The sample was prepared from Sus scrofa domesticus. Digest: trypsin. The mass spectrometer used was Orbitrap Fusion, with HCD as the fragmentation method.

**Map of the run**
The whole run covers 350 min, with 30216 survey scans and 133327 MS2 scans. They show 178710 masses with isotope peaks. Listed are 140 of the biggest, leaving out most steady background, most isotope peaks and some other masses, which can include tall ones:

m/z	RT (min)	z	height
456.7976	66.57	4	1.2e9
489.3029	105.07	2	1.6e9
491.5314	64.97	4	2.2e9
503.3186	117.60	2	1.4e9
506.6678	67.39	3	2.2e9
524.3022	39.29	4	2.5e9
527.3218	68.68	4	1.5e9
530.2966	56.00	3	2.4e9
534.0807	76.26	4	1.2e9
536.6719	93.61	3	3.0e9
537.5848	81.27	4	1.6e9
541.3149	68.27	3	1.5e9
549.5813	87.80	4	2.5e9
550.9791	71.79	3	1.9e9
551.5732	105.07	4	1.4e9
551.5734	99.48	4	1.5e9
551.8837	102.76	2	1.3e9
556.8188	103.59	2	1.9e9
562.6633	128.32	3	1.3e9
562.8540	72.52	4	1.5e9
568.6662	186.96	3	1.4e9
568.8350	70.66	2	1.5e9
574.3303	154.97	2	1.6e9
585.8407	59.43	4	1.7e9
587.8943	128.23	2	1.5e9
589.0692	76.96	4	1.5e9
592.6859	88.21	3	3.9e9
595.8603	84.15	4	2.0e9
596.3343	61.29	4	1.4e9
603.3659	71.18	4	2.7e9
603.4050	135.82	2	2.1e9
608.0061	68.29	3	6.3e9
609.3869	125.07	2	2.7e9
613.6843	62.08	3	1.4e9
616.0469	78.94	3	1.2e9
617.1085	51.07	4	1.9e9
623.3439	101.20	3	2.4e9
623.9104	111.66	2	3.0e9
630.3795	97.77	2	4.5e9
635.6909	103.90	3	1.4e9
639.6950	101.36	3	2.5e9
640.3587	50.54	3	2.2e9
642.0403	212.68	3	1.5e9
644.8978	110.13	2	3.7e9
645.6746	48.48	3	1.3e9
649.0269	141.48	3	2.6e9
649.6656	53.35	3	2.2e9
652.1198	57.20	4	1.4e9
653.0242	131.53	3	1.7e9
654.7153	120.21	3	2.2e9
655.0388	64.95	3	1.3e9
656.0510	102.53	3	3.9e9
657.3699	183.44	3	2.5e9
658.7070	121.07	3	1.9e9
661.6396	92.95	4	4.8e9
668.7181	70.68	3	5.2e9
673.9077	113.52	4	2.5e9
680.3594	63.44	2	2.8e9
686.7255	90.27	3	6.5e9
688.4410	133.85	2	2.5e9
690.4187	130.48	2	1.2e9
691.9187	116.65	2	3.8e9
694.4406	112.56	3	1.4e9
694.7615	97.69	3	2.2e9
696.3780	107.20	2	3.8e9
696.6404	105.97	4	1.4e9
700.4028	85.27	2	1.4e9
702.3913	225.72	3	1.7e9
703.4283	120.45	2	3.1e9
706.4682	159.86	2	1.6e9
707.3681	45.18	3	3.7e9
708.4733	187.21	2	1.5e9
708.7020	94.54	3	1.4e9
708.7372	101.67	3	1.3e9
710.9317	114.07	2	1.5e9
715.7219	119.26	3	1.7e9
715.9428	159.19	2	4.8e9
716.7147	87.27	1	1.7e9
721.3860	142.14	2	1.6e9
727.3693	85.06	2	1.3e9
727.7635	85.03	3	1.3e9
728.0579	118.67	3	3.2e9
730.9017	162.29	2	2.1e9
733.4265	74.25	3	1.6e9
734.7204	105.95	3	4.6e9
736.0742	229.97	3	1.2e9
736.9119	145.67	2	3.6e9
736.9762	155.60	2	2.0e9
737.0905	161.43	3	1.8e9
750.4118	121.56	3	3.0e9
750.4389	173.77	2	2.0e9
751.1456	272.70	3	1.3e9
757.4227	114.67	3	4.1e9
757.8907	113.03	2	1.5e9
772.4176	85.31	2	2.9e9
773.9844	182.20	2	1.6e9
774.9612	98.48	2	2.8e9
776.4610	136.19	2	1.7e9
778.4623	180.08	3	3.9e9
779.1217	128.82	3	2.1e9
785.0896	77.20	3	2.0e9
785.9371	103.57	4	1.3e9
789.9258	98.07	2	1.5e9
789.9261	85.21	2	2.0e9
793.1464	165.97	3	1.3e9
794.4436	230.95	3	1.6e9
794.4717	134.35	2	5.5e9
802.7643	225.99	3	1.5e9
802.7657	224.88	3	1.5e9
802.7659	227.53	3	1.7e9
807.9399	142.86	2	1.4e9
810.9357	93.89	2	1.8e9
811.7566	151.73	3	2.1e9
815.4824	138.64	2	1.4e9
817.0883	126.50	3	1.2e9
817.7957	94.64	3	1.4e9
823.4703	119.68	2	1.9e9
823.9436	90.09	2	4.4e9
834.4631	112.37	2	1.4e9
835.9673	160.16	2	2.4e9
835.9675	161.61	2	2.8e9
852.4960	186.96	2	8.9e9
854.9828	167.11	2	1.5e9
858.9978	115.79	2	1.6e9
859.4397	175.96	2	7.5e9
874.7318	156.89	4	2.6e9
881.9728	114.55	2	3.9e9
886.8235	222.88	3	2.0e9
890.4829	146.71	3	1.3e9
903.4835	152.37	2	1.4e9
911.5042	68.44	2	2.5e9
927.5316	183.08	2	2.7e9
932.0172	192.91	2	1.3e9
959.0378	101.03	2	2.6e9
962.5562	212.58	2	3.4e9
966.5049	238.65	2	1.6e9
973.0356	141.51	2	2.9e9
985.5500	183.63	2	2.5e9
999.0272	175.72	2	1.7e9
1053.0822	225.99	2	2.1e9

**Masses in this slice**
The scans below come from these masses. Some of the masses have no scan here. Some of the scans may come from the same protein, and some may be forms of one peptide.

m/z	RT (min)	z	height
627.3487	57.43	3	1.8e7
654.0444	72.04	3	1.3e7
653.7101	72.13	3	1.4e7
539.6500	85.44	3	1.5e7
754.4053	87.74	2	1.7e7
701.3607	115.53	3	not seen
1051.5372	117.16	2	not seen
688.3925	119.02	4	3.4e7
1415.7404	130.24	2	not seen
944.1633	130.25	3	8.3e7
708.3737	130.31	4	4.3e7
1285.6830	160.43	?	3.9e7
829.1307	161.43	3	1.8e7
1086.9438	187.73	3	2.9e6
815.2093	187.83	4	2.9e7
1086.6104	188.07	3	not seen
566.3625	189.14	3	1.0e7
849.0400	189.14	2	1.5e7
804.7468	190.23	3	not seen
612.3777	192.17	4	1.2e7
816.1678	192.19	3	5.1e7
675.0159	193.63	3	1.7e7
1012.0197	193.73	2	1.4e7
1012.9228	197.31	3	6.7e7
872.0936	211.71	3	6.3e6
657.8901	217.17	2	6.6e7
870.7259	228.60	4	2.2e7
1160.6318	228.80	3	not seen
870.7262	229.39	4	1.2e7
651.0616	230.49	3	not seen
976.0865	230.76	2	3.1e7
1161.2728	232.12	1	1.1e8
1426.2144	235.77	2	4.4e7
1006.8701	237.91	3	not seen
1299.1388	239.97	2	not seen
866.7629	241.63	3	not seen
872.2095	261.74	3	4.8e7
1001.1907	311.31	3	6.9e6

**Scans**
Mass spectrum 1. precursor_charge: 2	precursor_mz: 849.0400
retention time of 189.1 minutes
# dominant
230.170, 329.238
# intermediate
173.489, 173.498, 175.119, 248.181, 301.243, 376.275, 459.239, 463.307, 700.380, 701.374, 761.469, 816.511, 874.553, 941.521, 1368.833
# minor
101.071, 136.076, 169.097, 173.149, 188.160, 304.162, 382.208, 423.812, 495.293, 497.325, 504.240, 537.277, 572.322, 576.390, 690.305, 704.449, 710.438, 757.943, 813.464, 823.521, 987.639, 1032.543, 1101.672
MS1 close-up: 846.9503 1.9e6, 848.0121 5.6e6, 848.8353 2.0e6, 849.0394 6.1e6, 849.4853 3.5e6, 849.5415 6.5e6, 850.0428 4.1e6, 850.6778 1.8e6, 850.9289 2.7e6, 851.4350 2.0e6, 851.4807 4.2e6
Peptide call: [TMT6plex]-VPAVNILGQLSK[TMT6plex] (99%)
Marked peaks:
- 101.071: immonium Q
- 169.097: internal-PA
- 230.170: tag ion
- 301.243: a1
- 329.238: b1
- 376.275: y1
- 382.208: internal-PAVN
- 463.307: y2
- 495.293: internal-PAVNI
- 497.325: b3
- 576.390: y3
- 704.449: y4
- 710.438: b5
- 761.469: y5
- 823.521: b6
- 874.553: y6
- 987.639: y7
- 1101.672: y8
- 1368.833: y11

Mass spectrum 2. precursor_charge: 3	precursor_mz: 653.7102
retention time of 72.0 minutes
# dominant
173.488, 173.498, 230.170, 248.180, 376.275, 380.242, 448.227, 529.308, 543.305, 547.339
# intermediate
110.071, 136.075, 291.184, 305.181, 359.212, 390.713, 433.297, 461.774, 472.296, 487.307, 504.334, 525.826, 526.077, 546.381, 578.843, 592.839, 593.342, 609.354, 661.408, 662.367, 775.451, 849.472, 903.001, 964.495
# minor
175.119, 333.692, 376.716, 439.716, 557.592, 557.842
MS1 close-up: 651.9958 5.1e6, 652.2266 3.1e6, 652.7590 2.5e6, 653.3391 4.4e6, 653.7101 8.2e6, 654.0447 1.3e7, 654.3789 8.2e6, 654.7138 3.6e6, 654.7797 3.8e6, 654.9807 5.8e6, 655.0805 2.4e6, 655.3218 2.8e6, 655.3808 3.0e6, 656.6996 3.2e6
Peptide call: [TMT6plex]-K[TMT6plex]GDYYVLN[Deamidated]GNK[TMT6plex] (99%)
Marked peaks:
- 136.075: immonium Y
- 230.170: tag ion
- 376.275: y1
- 380.242: b3^2
- 461.774: b4^2
- 543.305: b5^2
- 547.339: y3
- 592.839: b6^2
- 593.342: b6^2 M+1
- 662.367: y4
- 775.451: y5

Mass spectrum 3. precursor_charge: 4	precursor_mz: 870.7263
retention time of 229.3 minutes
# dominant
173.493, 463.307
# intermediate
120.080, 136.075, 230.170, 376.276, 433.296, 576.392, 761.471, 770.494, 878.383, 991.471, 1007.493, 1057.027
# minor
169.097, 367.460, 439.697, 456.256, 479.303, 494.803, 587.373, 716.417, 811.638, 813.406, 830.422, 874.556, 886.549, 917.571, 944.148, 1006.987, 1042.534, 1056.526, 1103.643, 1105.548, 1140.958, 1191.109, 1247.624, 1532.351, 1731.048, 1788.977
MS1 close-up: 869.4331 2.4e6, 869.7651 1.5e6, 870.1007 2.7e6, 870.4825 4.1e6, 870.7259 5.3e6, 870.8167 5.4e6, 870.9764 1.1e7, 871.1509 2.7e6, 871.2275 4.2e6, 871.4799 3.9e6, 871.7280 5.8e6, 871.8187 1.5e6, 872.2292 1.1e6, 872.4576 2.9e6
Against scan 1, this peptide measures about 1782.81 Da heavier. Shared peaks include scan 1's y1, y2, y3, y5 and y6.
Peptide call: [TMT6plex]-GSNTC[Carbamidomethyl]ELIFEDC[Carbamidomethyl]K[TMT6plex]VPAVNILGQLSK[TMT6plex] (90%)
Marked peaks:
- 120.080: immonium F
- 230.170: tag ion
- 376.276: y1
- 463.307: y2
- 576.392: y3
- 761.471: y5
- 874.556: y6
- 878.383: b6
- 991.471: b7
- 1006.987: b13^2
- 1007.493: b13^2 M+1
- 1056.526: b14^2
- 1057.027: b14^2 M+1

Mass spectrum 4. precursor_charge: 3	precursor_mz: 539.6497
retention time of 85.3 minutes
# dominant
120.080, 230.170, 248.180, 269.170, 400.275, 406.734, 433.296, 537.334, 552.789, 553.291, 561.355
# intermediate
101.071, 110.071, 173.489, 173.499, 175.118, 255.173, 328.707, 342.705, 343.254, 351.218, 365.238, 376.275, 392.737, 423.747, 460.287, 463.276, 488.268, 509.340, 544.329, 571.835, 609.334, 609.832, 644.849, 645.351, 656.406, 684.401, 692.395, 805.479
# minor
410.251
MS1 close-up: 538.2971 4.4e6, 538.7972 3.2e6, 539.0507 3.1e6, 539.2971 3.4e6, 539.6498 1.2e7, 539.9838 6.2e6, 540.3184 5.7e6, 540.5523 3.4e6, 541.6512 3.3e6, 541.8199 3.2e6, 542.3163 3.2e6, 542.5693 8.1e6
Peptide call: [TMT6plex]-IGHFQLMQGK[TMT6plex] (99%)
Marked peaks:
- 101.071: immonium Q
- 110.071: immonium H
- 120.080: immonium F
- 230.170: tag ion
- 269.170: b3^2
- 342.705: b4^2
- 343.254: b1
- 376.275: y1
- 400.275: b2
- 406.734: b5^2
- 433.296: y2
- 463.276: b6^2
- 509.340: a3
- 537.334: b3
- 544.329: y3-NH3
- 561.355: y3
- 609.334: y8^2
- 656.406: a4
- 684.401: b4
- 692.395: y4
- 805.479: y5

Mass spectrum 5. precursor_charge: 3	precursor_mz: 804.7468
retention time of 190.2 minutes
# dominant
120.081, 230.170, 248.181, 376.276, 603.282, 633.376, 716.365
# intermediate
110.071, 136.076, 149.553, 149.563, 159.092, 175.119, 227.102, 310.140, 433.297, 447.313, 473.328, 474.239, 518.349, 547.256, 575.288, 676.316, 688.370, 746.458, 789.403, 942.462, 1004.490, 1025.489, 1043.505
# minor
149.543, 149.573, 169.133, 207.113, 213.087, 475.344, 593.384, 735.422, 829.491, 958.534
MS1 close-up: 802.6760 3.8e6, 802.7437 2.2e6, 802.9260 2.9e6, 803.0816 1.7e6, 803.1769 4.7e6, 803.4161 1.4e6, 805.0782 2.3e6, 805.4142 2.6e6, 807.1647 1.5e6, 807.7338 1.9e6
Peptide call: [TMT6plex]-EDEIPETISFEM[Oxidation]LDAAK[TMT6plex] (99%)
Marked peaks:
- 120.081: immonium F
- 227.102: internal-PE
- 230.170: tag ion
- 376.276: y1
- 447.313: y2
- 474.239: b2
- 518.349: y3
- 575.288: a3
- 603.282: b3
- 633.376: y4
- 688.370: a4
- 716.365: b4
- 746.458: y5
- 942.462: b6
- 958.534: y7-CH4SO
- 1025.489: b7-H2O
- 1043.505: b7

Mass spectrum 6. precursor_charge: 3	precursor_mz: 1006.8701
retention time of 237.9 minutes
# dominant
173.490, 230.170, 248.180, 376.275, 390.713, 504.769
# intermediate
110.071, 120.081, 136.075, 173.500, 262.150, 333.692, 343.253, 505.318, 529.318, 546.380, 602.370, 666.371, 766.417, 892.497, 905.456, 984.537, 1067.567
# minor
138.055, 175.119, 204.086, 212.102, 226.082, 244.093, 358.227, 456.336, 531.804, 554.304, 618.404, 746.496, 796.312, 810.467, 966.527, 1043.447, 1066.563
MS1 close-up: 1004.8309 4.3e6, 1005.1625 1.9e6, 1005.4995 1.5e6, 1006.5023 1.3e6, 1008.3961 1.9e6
Peptide call: [TMT6plex]-LISGEYIGALAMSETNAGSDVVSM[Oxidation]K[TMT6plex] as its M+1 isotope (40%)
Marked peaks:
- 136.075: immonium Y
- 230.170: tag ion
- 343.253: b1
- 376.275: y1
- 456.336: b2
- 892.497: b6
- 1067.567: y8

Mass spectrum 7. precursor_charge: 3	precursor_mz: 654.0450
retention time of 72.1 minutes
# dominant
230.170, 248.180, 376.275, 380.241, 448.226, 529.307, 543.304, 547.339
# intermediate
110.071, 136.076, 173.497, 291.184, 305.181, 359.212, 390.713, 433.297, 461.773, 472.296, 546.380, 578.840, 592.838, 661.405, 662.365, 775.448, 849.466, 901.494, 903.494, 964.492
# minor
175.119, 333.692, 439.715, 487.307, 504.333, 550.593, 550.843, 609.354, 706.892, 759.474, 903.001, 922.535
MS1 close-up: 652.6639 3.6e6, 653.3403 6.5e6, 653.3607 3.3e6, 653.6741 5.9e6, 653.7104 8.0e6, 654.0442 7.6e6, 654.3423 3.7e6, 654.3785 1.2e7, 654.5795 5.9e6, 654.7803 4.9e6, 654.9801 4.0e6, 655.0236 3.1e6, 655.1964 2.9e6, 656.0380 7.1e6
Peptide call: [TMT6plex]-K[TMT6plex]GDYYVLN[Deamidated]GNK[TMT6plex] as its M+1 isotope (90%)
Marked peaks:
- 136.076: immonium Y
- 230.170: tag ion
- 376.275: y1
- 380.241: b3^2
- 461.773: b4^2
- 543.304: b5^2
- 547.339: y3
- 592.838: b6^2
- 662.365: y4
- 706.892: b8^2
- 759.474: b3
- 775.448: y5
- 922.535: b4

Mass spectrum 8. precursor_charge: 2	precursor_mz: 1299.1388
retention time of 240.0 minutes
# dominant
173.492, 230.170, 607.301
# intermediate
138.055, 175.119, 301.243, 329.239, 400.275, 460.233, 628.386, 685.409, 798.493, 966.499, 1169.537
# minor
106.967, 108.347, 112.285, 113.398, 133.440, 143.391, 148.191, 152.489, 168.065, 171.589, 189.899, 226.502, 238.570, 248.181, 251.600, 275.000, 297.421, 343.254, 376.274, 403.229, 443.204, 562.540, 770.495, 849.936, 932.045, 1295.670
Peptide call: [TMT6plex]-VALDGIQC[Carbamidomethyl]LGGN[Deamidated]GYINDFPMGR (90%)
Marked peaks:
- 175.119: y1
- 230.170: tag ion
- 301.243: a1
- 329.239: b1
- 400.275: b2
- 443.204: y4-NH3
- 460.233: y4
- 607.301: y5
- 628.386: b4
- 685.409: b5
- 770.495: a6
- 798.493: b6
- 1169.537: y10

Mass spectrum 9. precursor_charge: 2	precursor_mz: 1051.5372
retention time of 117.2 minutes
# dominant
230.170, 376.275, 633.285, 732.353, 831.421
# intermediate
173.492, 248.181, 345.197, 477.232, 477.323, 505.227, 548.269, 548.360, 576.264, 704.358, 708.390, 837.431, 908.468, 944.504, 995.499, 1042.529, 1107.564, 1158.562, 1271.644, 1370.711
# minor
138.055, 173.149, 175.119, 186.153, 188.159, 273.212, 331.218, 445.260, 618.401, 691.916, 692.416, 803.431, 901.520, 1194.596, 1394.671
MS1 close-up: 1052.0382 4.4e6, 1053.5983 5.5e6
Peptide call: [TMT6plex]-DC[Carbamidomethyl]AGVVLYSAEC[Carbamidomethyl]ATK[TMT6plex] (99%)
Marked peaks:
- 230.170: tag ion
- 345.197: b1
- 376.275: y1
- 477.232: a2
- 477.323: y2
- 505.227: b2
- 548.269: a3
- 548.360: y3
- 576.264: b3
- 633.285: b4
- 704.358: a5
- 708.390: y4
- 732.353: b5
- 803.431: a6
- 831.421: b6
- 837.431: y5
- 908.468: y6
- 944.504: b7
- 995.499: y7
- 1042.529: parent-H2O^2
- 1107.564: b8
- 1158.562: y8
- 1194.596: b9
- 1271.644: y9
- 1370.711: y10
- 1394.671: b11

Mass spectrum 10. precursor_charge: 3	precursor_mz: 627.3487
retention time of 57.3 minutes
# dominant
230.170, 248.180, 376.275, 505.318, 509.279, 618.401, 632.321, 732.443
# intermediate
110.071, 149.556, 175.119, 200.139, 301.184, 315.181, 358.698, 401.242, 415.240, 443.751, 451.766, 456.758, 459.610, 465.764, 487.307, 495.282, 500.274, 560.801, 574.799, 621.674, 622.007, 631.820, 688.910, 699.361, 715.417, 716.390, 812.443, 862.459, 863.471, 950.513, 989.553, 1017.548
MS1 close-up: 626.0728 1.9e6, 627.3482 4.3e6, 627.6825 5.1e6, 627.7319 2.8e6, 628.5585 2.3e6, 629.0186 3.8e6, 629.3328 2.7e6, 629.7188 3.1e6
Peptide call: [TMT6plex]-RNESLTSMNLEK[TMT6plex] (99%)
Marked peaks:
- 230.170: tag ion
- 315.181: b3^2
- 358.698: b4^2
- 376.275: y1
- 415.240: b5^2
- 456.758: b6-H2O^2
- 465.764: b6^2
- 487.307: y2-H2O
- 500.274: b7-H2O^2
- 505.318: y2
- 509.279: b7^2
- 574.799: b8^2
- 618.401: y3
- 621.674: parent-NH3^3
- 622.007: parent-NH3^3 M+1
- 631.820: b9^2
- 632.321: b9^2 M+1
- 699.361: b4-NH3
- 715.417: y4-NH3
- 716.390: b4
- 732.443: y4
- 812.443: b5-NH3
- 950.513: y6
- 989.553: a7
- 1017.548: b7

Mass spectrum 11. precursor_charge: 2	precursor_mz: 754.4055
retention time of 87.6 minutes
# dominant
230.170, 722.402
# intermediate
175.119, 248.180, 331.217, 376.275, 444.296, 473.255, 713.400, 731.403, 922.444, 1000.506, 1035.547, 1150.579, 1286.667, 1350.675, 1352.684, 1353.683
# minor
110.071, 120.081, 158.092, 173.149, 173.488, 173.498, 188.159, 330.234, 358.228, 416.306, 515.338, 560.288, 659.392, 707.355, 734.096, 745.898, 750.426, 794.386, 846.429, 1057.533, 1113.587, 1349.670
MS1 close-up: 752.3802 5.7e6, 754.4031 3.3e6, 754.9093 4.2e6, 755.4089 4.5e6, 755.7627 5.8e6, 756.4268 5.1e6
Peptide call: [TMT6plex]-QDSFSQLQLGR (99%)
Marked peaks:
- 120.081: immonium F
- 158.092: y1-NH3
- 175.119: y1
- 230.170: tag ion
- 330.234: a1
- 358.228: b1
- 473.255: b2
- 560.288: b3
- 707.355: b4
- 745.898: parent-NH3^2
- 794.386: b5
- 922.444: b6
- 1150.579: y10

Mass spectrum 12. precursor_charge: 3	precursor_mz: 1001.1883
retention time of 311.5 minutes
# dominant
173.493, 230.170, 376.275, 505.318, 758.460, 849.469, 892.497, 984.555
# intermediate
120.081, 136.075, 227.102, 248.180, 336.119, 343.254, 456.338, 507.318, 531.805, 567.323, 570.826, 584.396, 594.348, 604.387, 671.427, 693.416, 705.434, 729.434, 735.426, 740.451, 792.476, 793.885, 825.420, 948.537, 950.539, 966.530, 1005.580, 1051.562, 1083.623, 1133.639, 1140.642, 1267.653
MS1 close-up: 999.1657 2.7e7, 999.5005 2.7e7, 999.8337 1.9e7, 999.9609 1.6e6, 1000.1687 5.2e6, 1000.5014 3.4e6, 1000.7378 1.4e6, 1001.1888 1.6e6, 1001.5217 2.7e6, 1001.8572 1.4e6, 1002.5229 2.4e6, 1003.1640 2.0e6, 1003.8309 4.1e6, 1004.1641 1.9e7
Peptide call: [TMT6plex]-LISGEYIGALAMSETNAGSDVVSMK[TMT6plex] (99%)
Marked peaks:
- 136.075: immonium Y
- 230.170: tag ion
- 343.254: b1
- 376.275: y1
- 456.338: b2
- 507.318: y2
- 594.348: y3
- 693.416: y4
- 729.434: b5
- 792.476: y5
- 892.497: b6
- 1005.580: b7
- 1051.562: y8
- 1133.639: b9
Likely also present: [TMT6plex]-ILQSSPEVGYDAMLGDFVNMVEK[TMT6plex], 3+, precursor 1000.85. Ions: y2 505.318, b3 584.396, y3 604.387, b4 671.427, y4 735.426, b5 758.460, y5 849.469, y6 948.537, b7 984.555, b8 1083.623, b9 1140.642, y9 1267.653

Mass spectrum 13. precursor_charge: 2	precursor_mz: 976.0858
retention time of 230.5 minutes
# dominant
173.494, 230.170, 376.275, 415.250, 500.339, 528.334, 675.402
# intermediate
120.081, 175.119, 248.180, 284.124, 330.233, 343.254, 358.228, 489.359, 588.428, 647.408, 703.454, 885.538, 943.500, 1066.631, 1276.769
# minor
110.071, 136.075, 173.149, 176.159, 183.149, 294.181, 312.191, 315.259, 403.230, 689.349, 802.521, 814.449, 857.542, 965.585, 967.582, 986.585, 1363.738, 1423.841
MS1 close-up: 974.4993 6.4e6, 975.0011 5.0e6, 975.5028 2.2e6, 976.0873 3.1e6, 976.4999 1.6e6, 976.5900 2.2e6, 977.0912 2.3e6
Peptide call: [TMT6plex]-QGIFPITYVDVIK[TMT6plex] (99%)
Marked peaks:
- 120.081: immonium F
- 136.075: immonium Y
- 230.170: tag ion
- 294.181: internal-PIT-H2O
- 312.191: internal-PIT
- 330.233: a1
- 358.228: b1
- 376.275: y1
- 415.250: b2
- 489.359: y2
- 500.339: a3
- 528.334: b3
- 588.428: y3
- 647.408: a4
- 675.402: b4
- 689.349: internal-PITYVD
- 703.454: y4
- 802.521: y5
- 857.542: a6
- 885.538: b6
- 965.585: y6
- 986.585: b7
- 1066.631: y7
- 1276.769: y9
- 1363.738: b10
- 1423.841: y10

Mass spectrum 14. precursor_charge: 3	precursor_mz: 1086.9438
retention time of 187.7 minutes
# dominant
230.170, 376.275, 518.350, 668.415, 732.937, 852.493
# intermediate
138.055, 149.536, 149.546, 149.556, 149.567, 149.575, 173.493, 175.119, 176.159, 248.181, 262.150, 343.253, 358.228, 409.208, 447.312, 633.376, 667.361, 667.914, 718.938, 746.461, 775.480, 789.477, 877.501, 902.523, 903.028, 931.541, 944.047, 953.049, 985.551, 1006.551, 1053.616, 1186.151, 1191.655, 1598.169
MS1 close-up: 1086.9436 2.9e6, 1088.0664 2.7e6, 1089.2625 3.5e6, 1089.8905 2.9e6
Peptide call: [TMT6plex]-FK[TMT6plex]K[TMT6plex]EDEIPETISFEMLDAAK[TMT6plex] as its M+1 isotope (99%)
Marked peaks:
- 230.170: tag ion
- 376.275: y1
- 447.312: y2
- 518.350: y3
- 633.376: y4
- 668.415: b5^2
- 732.937: b6^2
- 746.461: y5
- 789.477: b7^2
- 877.501: y6
- 902.523: b9^2
- 903.028: b9^2 M+1
- 944.047: b10-H2O^2
- 953.049: b10^2
- 1006.551: y7

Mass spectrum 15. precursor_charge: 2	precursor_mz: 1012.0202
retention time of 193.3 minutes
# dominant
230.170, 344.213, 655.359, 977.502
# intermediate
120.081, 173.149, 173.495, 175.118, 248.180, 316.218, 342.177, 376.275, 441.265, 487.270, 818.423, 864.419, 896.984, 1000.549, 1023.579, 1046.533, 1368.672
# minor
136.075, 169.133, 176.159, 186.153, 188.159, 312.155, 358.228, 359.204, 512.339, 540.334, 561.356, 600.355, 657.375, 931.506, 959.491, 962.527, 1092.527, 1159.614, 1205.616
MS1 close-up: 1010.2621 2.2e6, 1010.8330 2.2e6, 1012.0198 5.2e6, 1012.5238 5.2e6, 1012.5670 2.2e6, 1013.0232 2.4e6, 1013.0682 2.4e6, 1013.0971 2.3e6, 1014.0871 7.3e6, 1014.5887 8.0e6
Peptide call: [TMT6plex]-NPVDYIDLPFSSSPSR (99%)
Marked peaks:
- 120.081: immonium F
- 136.075: immonium Y
- 175.118: y1
- 230.170: tag ion
- 312.155: internal-PVD
- 316.218: a1
- 342.177: y3-NH3
- 344.213: b1
- 359.204: y3
- 441.265: b2
- 512.339: a3
- 540.334: b3
- 655.359: b4
- 818.423: b5
- 864.419: y8
- 931.506: b6
- 959.491: y9-H2O
- 977.502: y9
- 1046.533: b7
- 1092.527: y10
- 1159.614: b8
- 1205.616: y11
- 1368.672: y12

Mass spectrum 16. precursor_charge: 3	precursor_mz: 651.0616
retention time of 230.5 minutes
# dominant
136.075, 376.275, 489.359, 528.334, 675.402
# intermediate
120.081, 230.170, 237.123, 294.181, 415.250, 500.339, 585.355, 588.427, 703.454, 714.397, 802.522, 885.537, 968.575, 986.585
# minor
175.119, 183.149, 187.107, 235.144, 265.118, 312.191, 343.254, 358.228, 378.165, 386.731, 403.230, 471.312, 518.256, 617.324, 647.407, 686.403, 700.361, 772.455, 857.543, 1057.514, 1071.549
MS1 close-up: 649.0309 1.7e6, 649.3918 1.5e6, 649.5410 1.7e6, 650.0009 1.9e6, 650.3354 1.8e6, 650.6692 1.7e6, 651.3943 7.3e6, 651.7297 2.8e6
Same neutral mass as scan 13, at another charge and at about the same time. Shared peaks include that scan's b4, b6, b7, y1, y2, y3, y4 and y5.
Peptide call: [TMT6plex]-QGIFPITYVDVIK[TMT6plex] (99%)
Marked peaks:
- 120.081: immonium F
- 136.075: immonium Y
- 230.170: tag ion
- 237.123: internal-TY-CO
- 265.118: internal-TY
- 294.181: internal-PIT-H2O
- 312.191: internal-PIT
- 358.228: b1
- 376.275: y1
- 378.165: internal-YVD
- 415.250: b2
- 489.359: y2
- 500.339: a3
- 528.334: b3
- 588.427: y3
- 647.407: a4
- 675.402: b4
- 703.454: y4
- 772.455: b5
- 802.522: y5
- 857.543: a6
- 885.537: b6
- 968.575: b7-H2O
- 986.585: b7
Likely also present: [TMT6plex]-LQNEIEDLM[Oxidation]VDVER, 3+, precursor 650.00. Ions: y1 175.119, y3 403.230, b2 471.312, y4 518.256, b3 585.355, y5 617.324, b4 714.397, b7 1071.549

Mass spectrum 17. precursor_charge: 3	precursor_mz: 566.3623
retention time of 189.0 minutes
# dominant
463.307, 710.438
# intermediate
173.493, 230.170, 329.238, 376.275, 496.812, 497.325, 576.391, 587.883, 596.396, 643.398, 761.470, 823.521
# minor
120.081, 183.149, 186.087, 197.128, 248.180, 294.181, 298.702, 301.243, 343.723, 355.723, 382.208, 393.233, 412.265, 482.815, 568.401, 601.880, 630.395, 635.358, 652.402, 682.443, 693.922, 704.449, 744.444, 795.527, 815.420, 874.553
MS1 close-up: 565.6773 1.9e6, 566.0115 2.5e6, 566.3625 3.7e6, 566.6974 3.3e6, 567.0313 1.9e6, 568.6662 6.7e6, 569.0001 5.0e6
The same neutral mass as scan 1, in a different charge state and at about the same time. Shared peaks include scan 1's b5, b6, y1, y2, y3, y4, y5 and y6.
Peptide call: [TMT6plex]-VPAVNILGQLSK[TMT6plex] (99%)
Marked peaks:
- 186.087: internal-GQ
- 230.170: tag ion
- 301.243: a1
- 329.238: b1
- 343.723: y4-H2O^2
- 376.275: y1
- 382.208: internal-PAVN
- 463.307: y2
- 497.325: b3
- 568.401: a4
- 576.391: y3
- 596.396: b4
- 682.443: a5
- 704.449: y4
- 710.438: b5
- 744.444: y5-NH3
- 761.470: y5
- 795.527: a6
- 823.521: b6
- 874.553: y6

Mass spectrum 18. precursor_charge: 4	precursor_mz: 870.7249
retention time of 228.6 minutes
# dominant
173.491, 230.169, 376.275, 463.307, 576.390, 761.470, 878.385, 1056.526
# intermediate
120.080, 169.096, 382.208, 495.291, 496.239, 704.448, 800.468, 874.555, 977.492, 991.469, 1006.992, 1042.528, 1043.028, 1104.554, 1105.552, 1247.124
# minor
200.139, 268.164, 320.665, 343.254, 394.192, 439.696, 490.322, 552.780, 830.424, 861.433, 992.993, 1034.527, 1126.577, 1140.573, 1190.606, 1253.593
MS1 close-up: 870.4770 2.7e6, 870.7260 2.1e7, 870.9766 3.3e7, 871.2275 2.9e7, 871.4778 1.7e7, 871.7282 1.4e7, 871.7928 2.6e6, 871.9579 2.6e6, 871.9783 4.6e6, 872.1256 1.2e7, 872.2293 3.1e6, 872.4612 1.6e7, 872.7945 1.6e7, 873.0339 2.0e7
Same precursor as scan 3. Recurring here: that scan's b7, b13^2, b14^2, y1, y2, y3, y5 and y6.
Peptide call: [TMT6plex]-GSNTC[Carbamidomethyl]ELIFEDC[Carbamidomethyl]K[TMT6plex]VPAVNILGQLSK[TMT6plex] (99%)
Marked peaks:
- 120.080: immonium F
- 169.096: internal-PA
- 230.169: tag ion
- 268.164: internal-VPA
- 376.275: y1
- 382.208: internal-PAVN
- 463.307: y2
- 495.291: internal-PAVNI
- 576.390: y3
- 704.448: y4
- 761.470: y5
- 874.555: y6
- 878.385: b6
- 991.469: b7
- 1006.992: b13^2
- 1056.526: b14^2
- 1104.554: b8
- 1140.573: b16^2
- 1247.124: b18^2

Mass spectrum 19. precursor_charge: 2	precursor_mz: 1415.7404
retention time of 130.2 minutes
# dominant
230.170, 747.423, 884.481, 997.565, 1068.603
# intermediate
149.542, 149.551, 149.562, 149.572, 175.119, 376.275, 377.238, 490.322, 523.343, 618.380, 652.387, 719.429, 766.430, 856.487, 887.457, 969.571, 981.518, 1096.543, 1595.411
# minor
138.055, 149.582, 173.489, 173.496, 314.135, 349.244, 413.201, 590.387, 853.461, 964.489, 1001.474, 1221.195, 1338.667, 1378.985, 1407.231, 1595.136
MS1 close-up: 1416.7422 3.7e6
Peptide call: [TMT6plex]-FLQEHLAPQAQEIDQSNEFK[TMT6plex] (99%)
Marked peaks:
- 230.170: tag ion
- 349.244: a1
- 376.275: y1
- 377.238: b1
- 490.322: b2
- 523.343: y2
- 590.387: a3
- 618.380: b3
- 652.387: y3
- 719.429: a4
- 747.423: b4
- 766.430: y4
- 853.461: y5
- 856.487: a5
- 884.481: b5
- 964.489: y6-NH3
- 969.571: a6
- 981.518: y6
- 997.565: b6
- 1068.603: b7
- 1096.543: y7
- 1338.667: y9
- 1407.231: parent-NH3^2

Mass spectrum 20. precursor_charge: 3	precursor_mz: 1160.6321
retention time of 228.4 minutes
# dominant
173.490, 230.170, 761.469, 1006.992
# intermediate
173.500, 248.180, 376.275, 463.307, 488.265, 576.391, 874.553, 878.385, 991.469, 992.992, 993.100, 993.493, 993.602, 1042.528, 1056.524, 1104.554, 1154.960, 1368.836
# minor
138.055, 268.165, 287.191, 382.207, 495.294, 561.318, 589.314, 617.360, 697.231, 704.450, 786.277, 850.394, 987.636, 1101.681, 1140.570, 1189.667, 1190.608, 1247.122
The same neutral mass as scan 3, at another charge. The peaks in common include scan 3's b7, b13^2, b14^2, y1, y2, y3, y5 and y6.
Peptide call: [TMT6plex]-GSNTC[Carbamidomethyl]ELIFEDC[Carbamidomethyl]K[TMT6plex]VPAVNILGQLSK[TMT6plex] (99%)
Marked peaks:
- 230.170: tag ion
- 268.165: internal-VPA
- 287.191: b1
- 376.275: y1
- 382.207: internal-PAVN
- 463.307: y2
- 488.265: b3
- 495.294: internal-PAVNI
- 561.318: a4
- 576.391: y3
- 589.314: b4
- 617.360: internal-C[Carbamidomethyl]K[TMT6plex]V
- 704.450: y4
- 761.469: y5
- 850.394: a6
- 874.553: y6
- 878.385: b6
- 987.636: y7
- 991.469: b7
- 993.100: y14^2
- 993.602: y14^2 M+1
- 1006.992: b13^2
- 1056.524: b14^2
- 1101.681: y8
- 1104.554: b8
- 1140.570: b16^2
- 1154.960: parent-NH3^3
- 1247.122: b18^2
- 1368.836: y11

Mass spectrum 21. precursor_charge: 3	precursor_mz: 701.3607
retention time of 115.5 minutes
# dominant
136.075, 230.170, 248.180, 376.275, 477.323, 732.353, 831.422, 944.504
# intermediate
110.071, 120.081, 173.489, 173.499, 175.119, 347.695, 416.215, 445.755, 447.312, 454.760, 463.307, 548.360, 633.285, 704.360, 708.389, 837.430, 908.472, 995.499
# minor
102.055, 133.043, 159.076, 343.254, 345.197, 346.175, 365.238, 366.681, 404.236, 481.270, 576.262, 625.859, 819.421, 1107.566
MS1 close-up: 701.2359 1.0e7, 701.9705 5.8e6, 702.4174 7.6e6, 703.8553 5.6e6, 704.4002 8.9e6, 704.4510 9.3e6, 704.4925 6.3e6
The same neutral mass as scan 9, in a different charge state, but 2 min earlier. The peaks in common include scan 9's b8, y1, y2, y3, y4, y5, y6 and y7.
Peptide call: [TMT6plex]-DC[Carbamidomethyl]AGVVLYSAEC[Carbamidomethyl]ATK[TMT6plex] (99%)
Marked peaks:
- 102.055: immonium E
- 133.043: immonium C(cam)
- 136.075: immonium Y
- 159.076: internal-SA
- 230.170: tag ion
- 345.197: b1
- 376.275: y1
- 477.323: y2
- 548.360: y3
- 576.262: b3
- 633.285: b4
- 704.360: a5
- 708.389: y4
- 732.353: b5
- 819.421: y5-H2O
- 831.422: b6
- 837.430: y5
- 908.472: y6
- 944.504: b7
- 995.499: y7
- 1107.566: b8

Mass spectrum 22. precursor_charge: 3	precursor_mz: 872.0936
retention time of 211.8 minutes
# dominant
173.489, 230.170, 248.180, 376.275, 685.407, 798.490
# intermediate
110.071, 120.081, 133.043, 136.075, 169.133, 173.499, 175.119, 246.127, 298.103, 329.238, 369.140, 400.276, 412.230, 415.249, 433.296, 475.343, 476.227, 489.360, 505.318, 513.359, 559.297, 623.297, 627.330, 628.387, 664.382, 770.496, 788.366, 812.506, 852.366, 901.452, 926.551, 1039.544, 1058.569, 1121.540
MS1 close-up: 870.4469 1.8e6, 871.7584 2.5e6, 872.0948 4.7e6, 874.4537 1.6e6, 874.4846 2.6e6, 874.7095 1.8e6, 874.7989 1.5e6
Peptide call: [TMT6plex]-VALDGIQC[Carbamidomethyl]LGGN[Deamidated]GYINDFPM[Oxidation]GR as its M+1 isotope (85%)
Marked peaks:
- 120.081: immonium F
- 133.043: immonium C(cam)
- 136.075: immonium Y
- 175.119: y1
- 230.170: tag ion
- 329.238: b1
- 400.276: b2
- 412.230: y4-CH4SO
- 476.227: y4
- 513.359: b3
- 559.297: y5-CH4SO
- 623.297: y5
- 628.387: b4
- 685.407: b5
- 770.496: a6
- 788.366: y7-CH4SO
- 798.490: b6
- 852.366: y7
- 901.452: y8-CH4SO
- 926.551: b7
- 1121.540: y10-CH4SO

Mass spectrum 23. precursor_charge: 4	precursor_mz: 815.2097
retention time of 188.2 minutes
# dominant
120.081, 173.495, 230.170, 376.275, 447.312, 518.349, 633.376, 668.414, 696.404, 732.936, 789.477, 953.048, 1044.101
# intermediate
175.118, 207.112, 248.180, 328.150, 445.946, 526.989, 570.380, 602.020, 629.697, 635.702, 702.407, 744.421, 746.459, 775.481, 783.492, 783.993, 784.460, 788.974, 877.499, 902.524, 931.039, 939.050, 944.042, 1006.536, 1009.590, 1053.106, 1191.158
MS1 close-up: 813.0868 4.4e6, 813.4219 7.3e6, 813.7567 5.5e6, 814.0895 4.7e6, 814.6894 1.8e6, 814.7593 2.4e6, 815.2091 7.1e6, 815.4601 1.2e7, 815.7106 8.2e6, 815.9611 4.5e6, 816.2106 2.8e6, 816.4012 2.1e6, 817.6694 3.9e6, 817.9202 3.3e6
Relative to scan 5, this peptide measures about 845.59 Da heavier. The peaks in common include that scan's y1, y2, y3, y4 and y5.
Peptide call: [TMT6plex]-FK[TMT6plex]K[TMT6plex]EDEIPETISFEMLDAAK[TMT6plex] (99%)
Marked peaks:
- 120.081: immonium F
- 230.170: tag ion
- 328.150: internal-PET
- 376.275: y1
- 445.946: b5^3
- 447.312: y2
- 518.349: y3
- 602.020: b9^3
- 633.376: y4
- 635.702: b10^3
- 668.414: b5^2
- 702.407: b12^3
- 732.936: b6^2
- 746.459: y5
- 789.477: b7^2
- 877.499: y6
- 902.524: b9^2
- 944.042: b10-H2O^2
- 953.048: b10^2
- 1006.536: y7
- 1009.590: b11^2
- 1044.101: b12-H2O^2
- 1053.106: b12^2
- 1191.158: b14^2

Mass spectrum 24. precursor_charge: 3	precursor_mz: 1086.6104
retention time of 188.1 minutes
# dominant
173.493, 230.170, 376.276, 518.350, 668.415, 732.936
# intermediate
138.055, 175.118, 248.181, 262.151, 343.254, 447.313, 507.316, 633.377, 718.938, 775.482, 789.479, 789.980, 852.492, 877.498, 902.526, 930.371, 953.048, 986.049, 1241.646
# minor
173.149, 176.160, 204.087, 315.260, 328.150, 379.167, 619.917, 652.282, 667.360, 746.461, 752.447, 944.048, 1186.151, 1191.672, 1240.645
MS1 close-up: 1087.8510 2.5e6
Same neutral mass as scan 23, at another charge and at about the same time. Recurring here: scan 23's b9^2, b10^2, y1, y2, y3, y4, y5 and y6.
Peptide call: [TMT6plex]-FK[TMT6plex]K[TMT6plex]EDEIPETISFEMLDAAK[TMT6plex] (99%)
Marked peaks:
- 230.170: tag ion
- 328.150: internal-PET
- 376.276: y1
- 447.313: y2
- 518.350: y3
- 633.377: y4
- 668.415: b5^2
- 732.936: b6^2
- 746.461: y5
- 789.479: b7^2
- 789.980: b7^2 M+1
- 877.498: y6
- 902.526: b9^2
- 944.048: b10-H2O^2
- 953.048: b10^2
- 1240.645: y9
- 1241.646: y9 M+1

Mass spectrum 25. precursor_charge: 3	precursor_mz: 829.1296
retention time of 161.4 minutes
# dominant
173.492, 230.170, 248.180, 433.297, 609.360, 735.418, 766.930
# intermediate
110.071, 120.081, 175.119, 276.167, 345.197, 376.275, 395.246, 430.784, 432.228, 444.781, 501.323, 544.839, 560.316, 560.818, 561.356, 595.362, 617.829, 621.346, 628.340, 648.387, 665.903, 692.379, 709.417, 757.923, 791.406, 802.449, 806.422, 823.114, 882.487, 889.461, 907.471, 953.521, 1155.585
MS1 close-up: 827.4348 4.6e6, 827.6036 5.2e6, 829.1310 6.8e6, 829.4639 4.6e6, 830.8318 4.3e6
Peptide call: [TMT6plex]-SDK[TMT6plex]VISELSDAFSSQGK[TMT6plex] (99%)
Marked peaks:
- 120.081: immonium F
- 230.170: tag ion
- 376.275: y1
- 395.246: b3^2
- 432.228: b2
- 433.297: y2
- 444.781: b4^2
- 501.323: b5^2
- 544.839: b6^2
- 561.356: y3
- 609.360: b7^2
- 648.387: y4
- 665.903: b8^2
- 709.417: b9^2
- 735.418: y5
- 757.923: b10-H2O^2
- 766.930: b10^2
- 802.449: b11^2
- 882.487: y6
- 953.521: y7
- 1155.585: y9

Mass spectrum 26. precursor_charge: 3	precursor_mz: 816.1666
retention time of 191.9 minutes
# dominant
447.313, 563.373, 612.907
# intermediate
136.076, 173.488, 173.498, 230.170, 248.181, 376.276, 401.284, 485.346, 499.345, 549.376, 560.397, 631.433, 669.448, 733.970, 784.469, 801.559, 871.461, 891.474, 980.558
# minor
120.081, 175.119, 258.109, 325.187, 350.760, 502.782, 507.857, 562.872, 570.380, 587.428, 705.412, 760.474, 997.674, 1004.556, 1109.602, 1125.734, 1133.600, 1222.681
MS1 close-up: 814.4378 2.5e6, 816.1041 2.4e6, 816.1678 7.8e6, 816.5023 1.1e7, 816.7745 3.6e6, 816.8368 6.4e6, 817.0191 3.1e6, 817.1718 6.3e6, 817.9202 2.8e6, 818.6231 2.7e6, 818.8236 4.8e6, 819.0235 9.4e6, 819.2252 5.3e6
Peptide call: [TMT6plex]-K[TMT6plex]LTPVQVLEYGEAIAK[TMT6plex] (99%)
Marked peaks:
- 136.076: immonium Y
- 230.170: tag ion
- 258.109: internal-GEA
- 325.187: internal-PVQ
- 350.760: b2^2
- 376.276: y1
- 401.284: b3^2
- 447.313: y2
- 499.345: b5^2
- 560.397: y3
- 563.373: b6^2
- 587.428: b1
- 612.907: b7^2
- 631.433: y4
- 669.448: b8^2
- 733.970: b9^2
- 760.474: y5
- 801.559: b3
- 980.558: y7
- 997.674: b5
- 1109.602: y8
- 1125.734: b6
- 1222.681: y9

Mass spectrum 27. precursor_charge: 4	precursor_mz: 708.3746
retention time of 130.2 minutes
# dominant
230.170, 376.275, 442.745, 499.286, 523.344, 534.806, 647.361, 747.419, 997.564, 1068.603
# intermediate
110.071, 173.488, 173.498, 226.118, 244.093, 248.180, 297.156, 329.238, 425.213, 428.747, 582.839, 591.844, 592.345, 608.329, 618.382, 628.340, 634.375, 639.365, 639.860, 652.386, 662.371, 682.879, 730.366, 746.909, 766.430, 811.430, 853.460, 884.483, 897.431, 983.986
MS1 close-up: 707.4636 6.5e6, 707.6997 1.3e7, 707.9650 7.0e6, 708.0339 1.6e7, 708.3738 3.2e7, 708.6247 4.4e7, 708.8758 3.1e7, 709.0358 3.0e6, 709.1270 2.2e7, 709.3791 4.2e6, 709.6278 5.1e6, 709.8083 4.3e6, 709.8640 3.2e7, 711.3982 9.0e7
Same neutral mass as scan 19, at another charge and at about the same time. Recurring here: that scan's b5, b6, b7, y1, y2, y3, y4 and y5.
Peptide call: [TMT6plex]-FLQEHLAPQAQEIDQSNEFK[TMT6plex] (99%)
Marked peaks:
- 110.071: immonium H
- 226.118: internal-PQ
- 230.170: tag ion
- 244.093: internal-DQ
- 297.156: internal-APQ
- 376.275: y1
- 425.213: internal-PQAQ
- 442.745: b5^2
- 499.286: b6^2
- 523.344: y2
- 534.806: b7^2
- 618.382: b3
- 634.375: y3-H2O
- 647.361: b9^2
- 652.386: y3
- 682.879: b10^2
- 746.909: b11^2
- 747.419: b4
- 766.430: y4
- 811.430: b12^2
- 853.460: y5
- 884.483: b5
- 997.564: b6
- 1068.603: b7

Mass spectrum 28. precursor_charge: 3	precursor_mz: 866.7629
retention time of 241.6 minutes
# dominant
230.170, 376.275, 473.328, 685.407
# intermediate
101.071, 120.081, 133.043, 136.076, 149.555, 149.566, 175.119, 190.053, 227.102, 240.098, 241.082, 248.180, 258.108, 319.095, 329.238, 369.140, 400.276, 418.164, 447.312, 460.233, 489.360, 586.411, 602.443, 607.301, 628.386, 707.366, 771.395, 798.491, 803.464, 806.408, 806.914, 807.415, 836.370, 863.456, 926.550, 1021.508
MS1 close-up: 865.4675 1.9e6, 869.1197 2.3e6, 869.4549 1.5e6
Peptide call: [TMT6plex]-VALDGIQC[Carbamidomethyl]LGGN[Deamidated]GYINDFPMGR as its M+1 isotope (85%)
Marked peaks:
- 101.071: immonium Q
- 120.081: immonium F
- 133.043: immonium C(cam)
- 136.076: immonium Y
- 175.119: y1
- 230.170: tag ion
- 329.238: b1
- 400.276: b2
- 460.233: y4
- 607.301: y5
- 628.386: b4
- 685.407: b5
- 798.491: b6
- 836.370: y7
- 926.550: b7

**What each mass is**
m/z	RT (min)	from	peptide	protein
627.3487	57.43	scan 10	[TMT6plex]-RNESLTSMNLEK[TMT6plex]	FAM162A
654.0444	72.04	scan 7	[TMT6plex]-K[TMT6plex]GDYYVLN[Deamidated]GNK[TMT6plex] as its M+1 isotope	KNSTRN
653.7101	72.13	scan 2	[TMT6plex]-K[TMT6plex]GDYYVLN[Deamidated]GNK[TMT6plex]	KNSTRN
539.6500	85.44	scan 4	[TMT6plex]-IGHFQLMQGK[TMT6plex]	KNSTRN
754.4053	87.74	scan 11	[TMT6plex]-QDSFSQLQLGR	Sorbin and SH3 domain-containing protein 1 (A0A8D1PYX1)
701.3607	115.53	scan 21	[TMT6plex]-DC[Carbamidomethyl]AGVVLYSAEC[Carbamidomethyl]ATK[TMT6plex]	KNSTRN
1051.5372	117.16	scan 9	[TMT6plex]-DC[Carbamidomethyl]AGVVLYSAEC[Carbamidomethyl]ATK[TMT6plex]	KNSTRN
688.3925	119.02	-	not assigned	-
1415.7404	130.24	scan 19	[TMT6plex]-FLQEHLAPQAQEIDQSNEFK[TMT6plex]	KNSTRN
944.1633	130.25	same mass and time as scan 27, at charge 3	[TMT6plex]-FLQEHLAPQAQEIDQSNEFK[TMT6plex]	KNSTRN
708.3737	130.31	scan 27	[TMT6plex]-FLQEHLAPQAQEIDQSNEFK[TMT6plex]	KNSTRN
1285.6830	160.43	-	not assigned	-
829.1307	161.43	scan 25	[TMT6plex]-SDK[TMT6plex]VISELSDAFSSQGK[TMT6plex]	Sorbin and SH3 domain-containing protein 1 (A0A8D1PYX1)
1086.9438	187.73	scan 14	[TMT6plex]-FK[TMT6plex]K[TMT6plex]EDEIPETISFEMLDAAK[TMT6plex] as its M+1 isotope	FAM162A
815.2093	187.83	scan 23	[TMT6plex]-FK[TMT6plex]K[TMT6plex]EDEIPETISFEMLDAAK[TMT6plex]	FAM162A
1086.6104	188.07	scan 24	[TMT6plex]-FK[TMT6plex]K[TMT6plex]EDEIPETISFEMLDAAK[TMT6plex]	FAM162A
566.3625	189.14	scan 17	[TMT6plex]-VPAVNILGQLSK[TMT6plex]	KNSTRN
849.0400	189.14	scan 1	[TMT6plex]-VPAVNILGQLSK[TMT6plex]	KNSTRN
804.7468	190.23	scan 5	[TMT6plex]-EDEIPETISFEM[Oxidation]LDAAK[TMT6plex]	FAM162A
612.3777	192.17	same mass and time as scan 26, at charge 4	[TMT6plex]-K[TMT6plex]LTPVQVLEYGEAIAK[TMT6plex]	Sorbin and SH3 domain-containing protein 1 (A0A8D1PYX1)
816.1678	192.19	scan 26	[TMT6plex]-K[TMT6plex]LTPVQVLEYGEAIAK[TMT6plex]	Sorbin and SH3 domain-containing protein 1 (A0A8D1PYX1)
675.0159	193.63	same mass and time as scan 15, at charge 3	[TMT6plex]-NPVDYIDLPFSSSPSR	Sorbin and SH3 domain-containing protein 1 (A0A8D1PYX1)
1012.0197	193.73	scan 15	[TMT6plex]-NPVDYIDLPFSSSPSR	Sorbin and SH3 domain-containing protein 1 (A0A8D1PYX1)
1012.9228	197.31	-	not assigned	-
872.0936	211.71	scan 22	[TMT6plex]-VALDGIQC[Carbamidomethyl]LGGN[Deamidated]GYINDFPM[Oxidation]GR as its M+1 isotope	KNSTRN
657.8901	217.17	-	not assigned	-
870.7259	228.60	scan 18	[TMT6plex]-GSNTC[Carbamidomethyl]ELIFEDC[Carbamidomethyl]K[TMT6plex]VPAVNILGQLSK[TMT6plex]	KNSTRN
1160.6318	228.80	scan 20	[TMT6plex]-GSNTC[Carbamidomethyl]ELIFEDC[Carbamidomethyl]K[TMT6plex]VPAVNILGQLSK[TMT6plex]	KNSTRN
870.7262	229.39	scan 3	[TMT6plex]-GSNTC[Carbamidomethyl]ELIFEDC[Carbamidomethyl]K[TMT6plex]VPAVNILGQLSK[TMT6plex]	KNSTRN
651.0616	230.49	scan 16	[TMT6plex]-QGIFPITYVDVIK[TMT6plex]	Sorbin and SH3 domain-containing protein 1 (A0A8D1PYX1)
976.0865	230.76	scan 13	[TMT6plex]-QGIFPITYVDVIK[TMT6plex]	Sorbin and SH3 domain-containing protein 1 (A0A8D1PYX1)
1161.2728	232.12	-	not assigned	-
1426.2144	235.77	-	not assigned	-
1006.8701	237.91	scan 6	[TMT6plex]-LISGEYIGALAMSETNAGSDVVSM[Oxidation]K[TMT6plex] as its M+1 isotope (only a guess)	KNSTRN, if the peptide is right
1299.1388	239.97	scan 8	[TMT6plex]-VALDGIQC[Carbamidomethyl]LGGN[Deamidated]GYINDFPMGR	KNSTRN
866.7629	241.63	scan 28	[TMT6plex]-VALDGIQC[Carbamidomethyl]LGGN[Deamidated]GYINDFPMGR as its M+1 isotope	KNSTRN
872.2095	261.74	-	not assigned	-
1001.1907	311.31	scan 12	[TMT6plex]-LISGEYIGALAMSETNAGSDVVSMK[TMT6plex]	KNSTRN

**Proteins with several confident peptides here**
- Scans 1, 2, 3, 4, 7, 8, 9, 12, 17, 18, 19, 20, 21, 22, 27 and 28: 8 peptides of Isovaleryl-CoA dehydrogenase, mitochondrial (KNSTRN, A0A8D1RIZ9). These scans cover residues 201-220, 298-322, 328-338, 392-416, 461-470 and 501-537 of its 568 residues. Scan 6 may belong here too.
- Scans 5, 10, 14, 23 and 24: 3 peptides of Protein FAM162A (FAM162A, A0A8D1MEG5). These scans cover residues 80-99 and 131-142 of its 157 residues.
- Scans 11, 13, 15, 16, 25 and 26: 5 peptides of Sorbin and SH3 domain-containing protein 1 (A0A8D1PYX1). These scans cover residues 708-723, 763-775, 781-796 and 937-964 of its 1200 residues.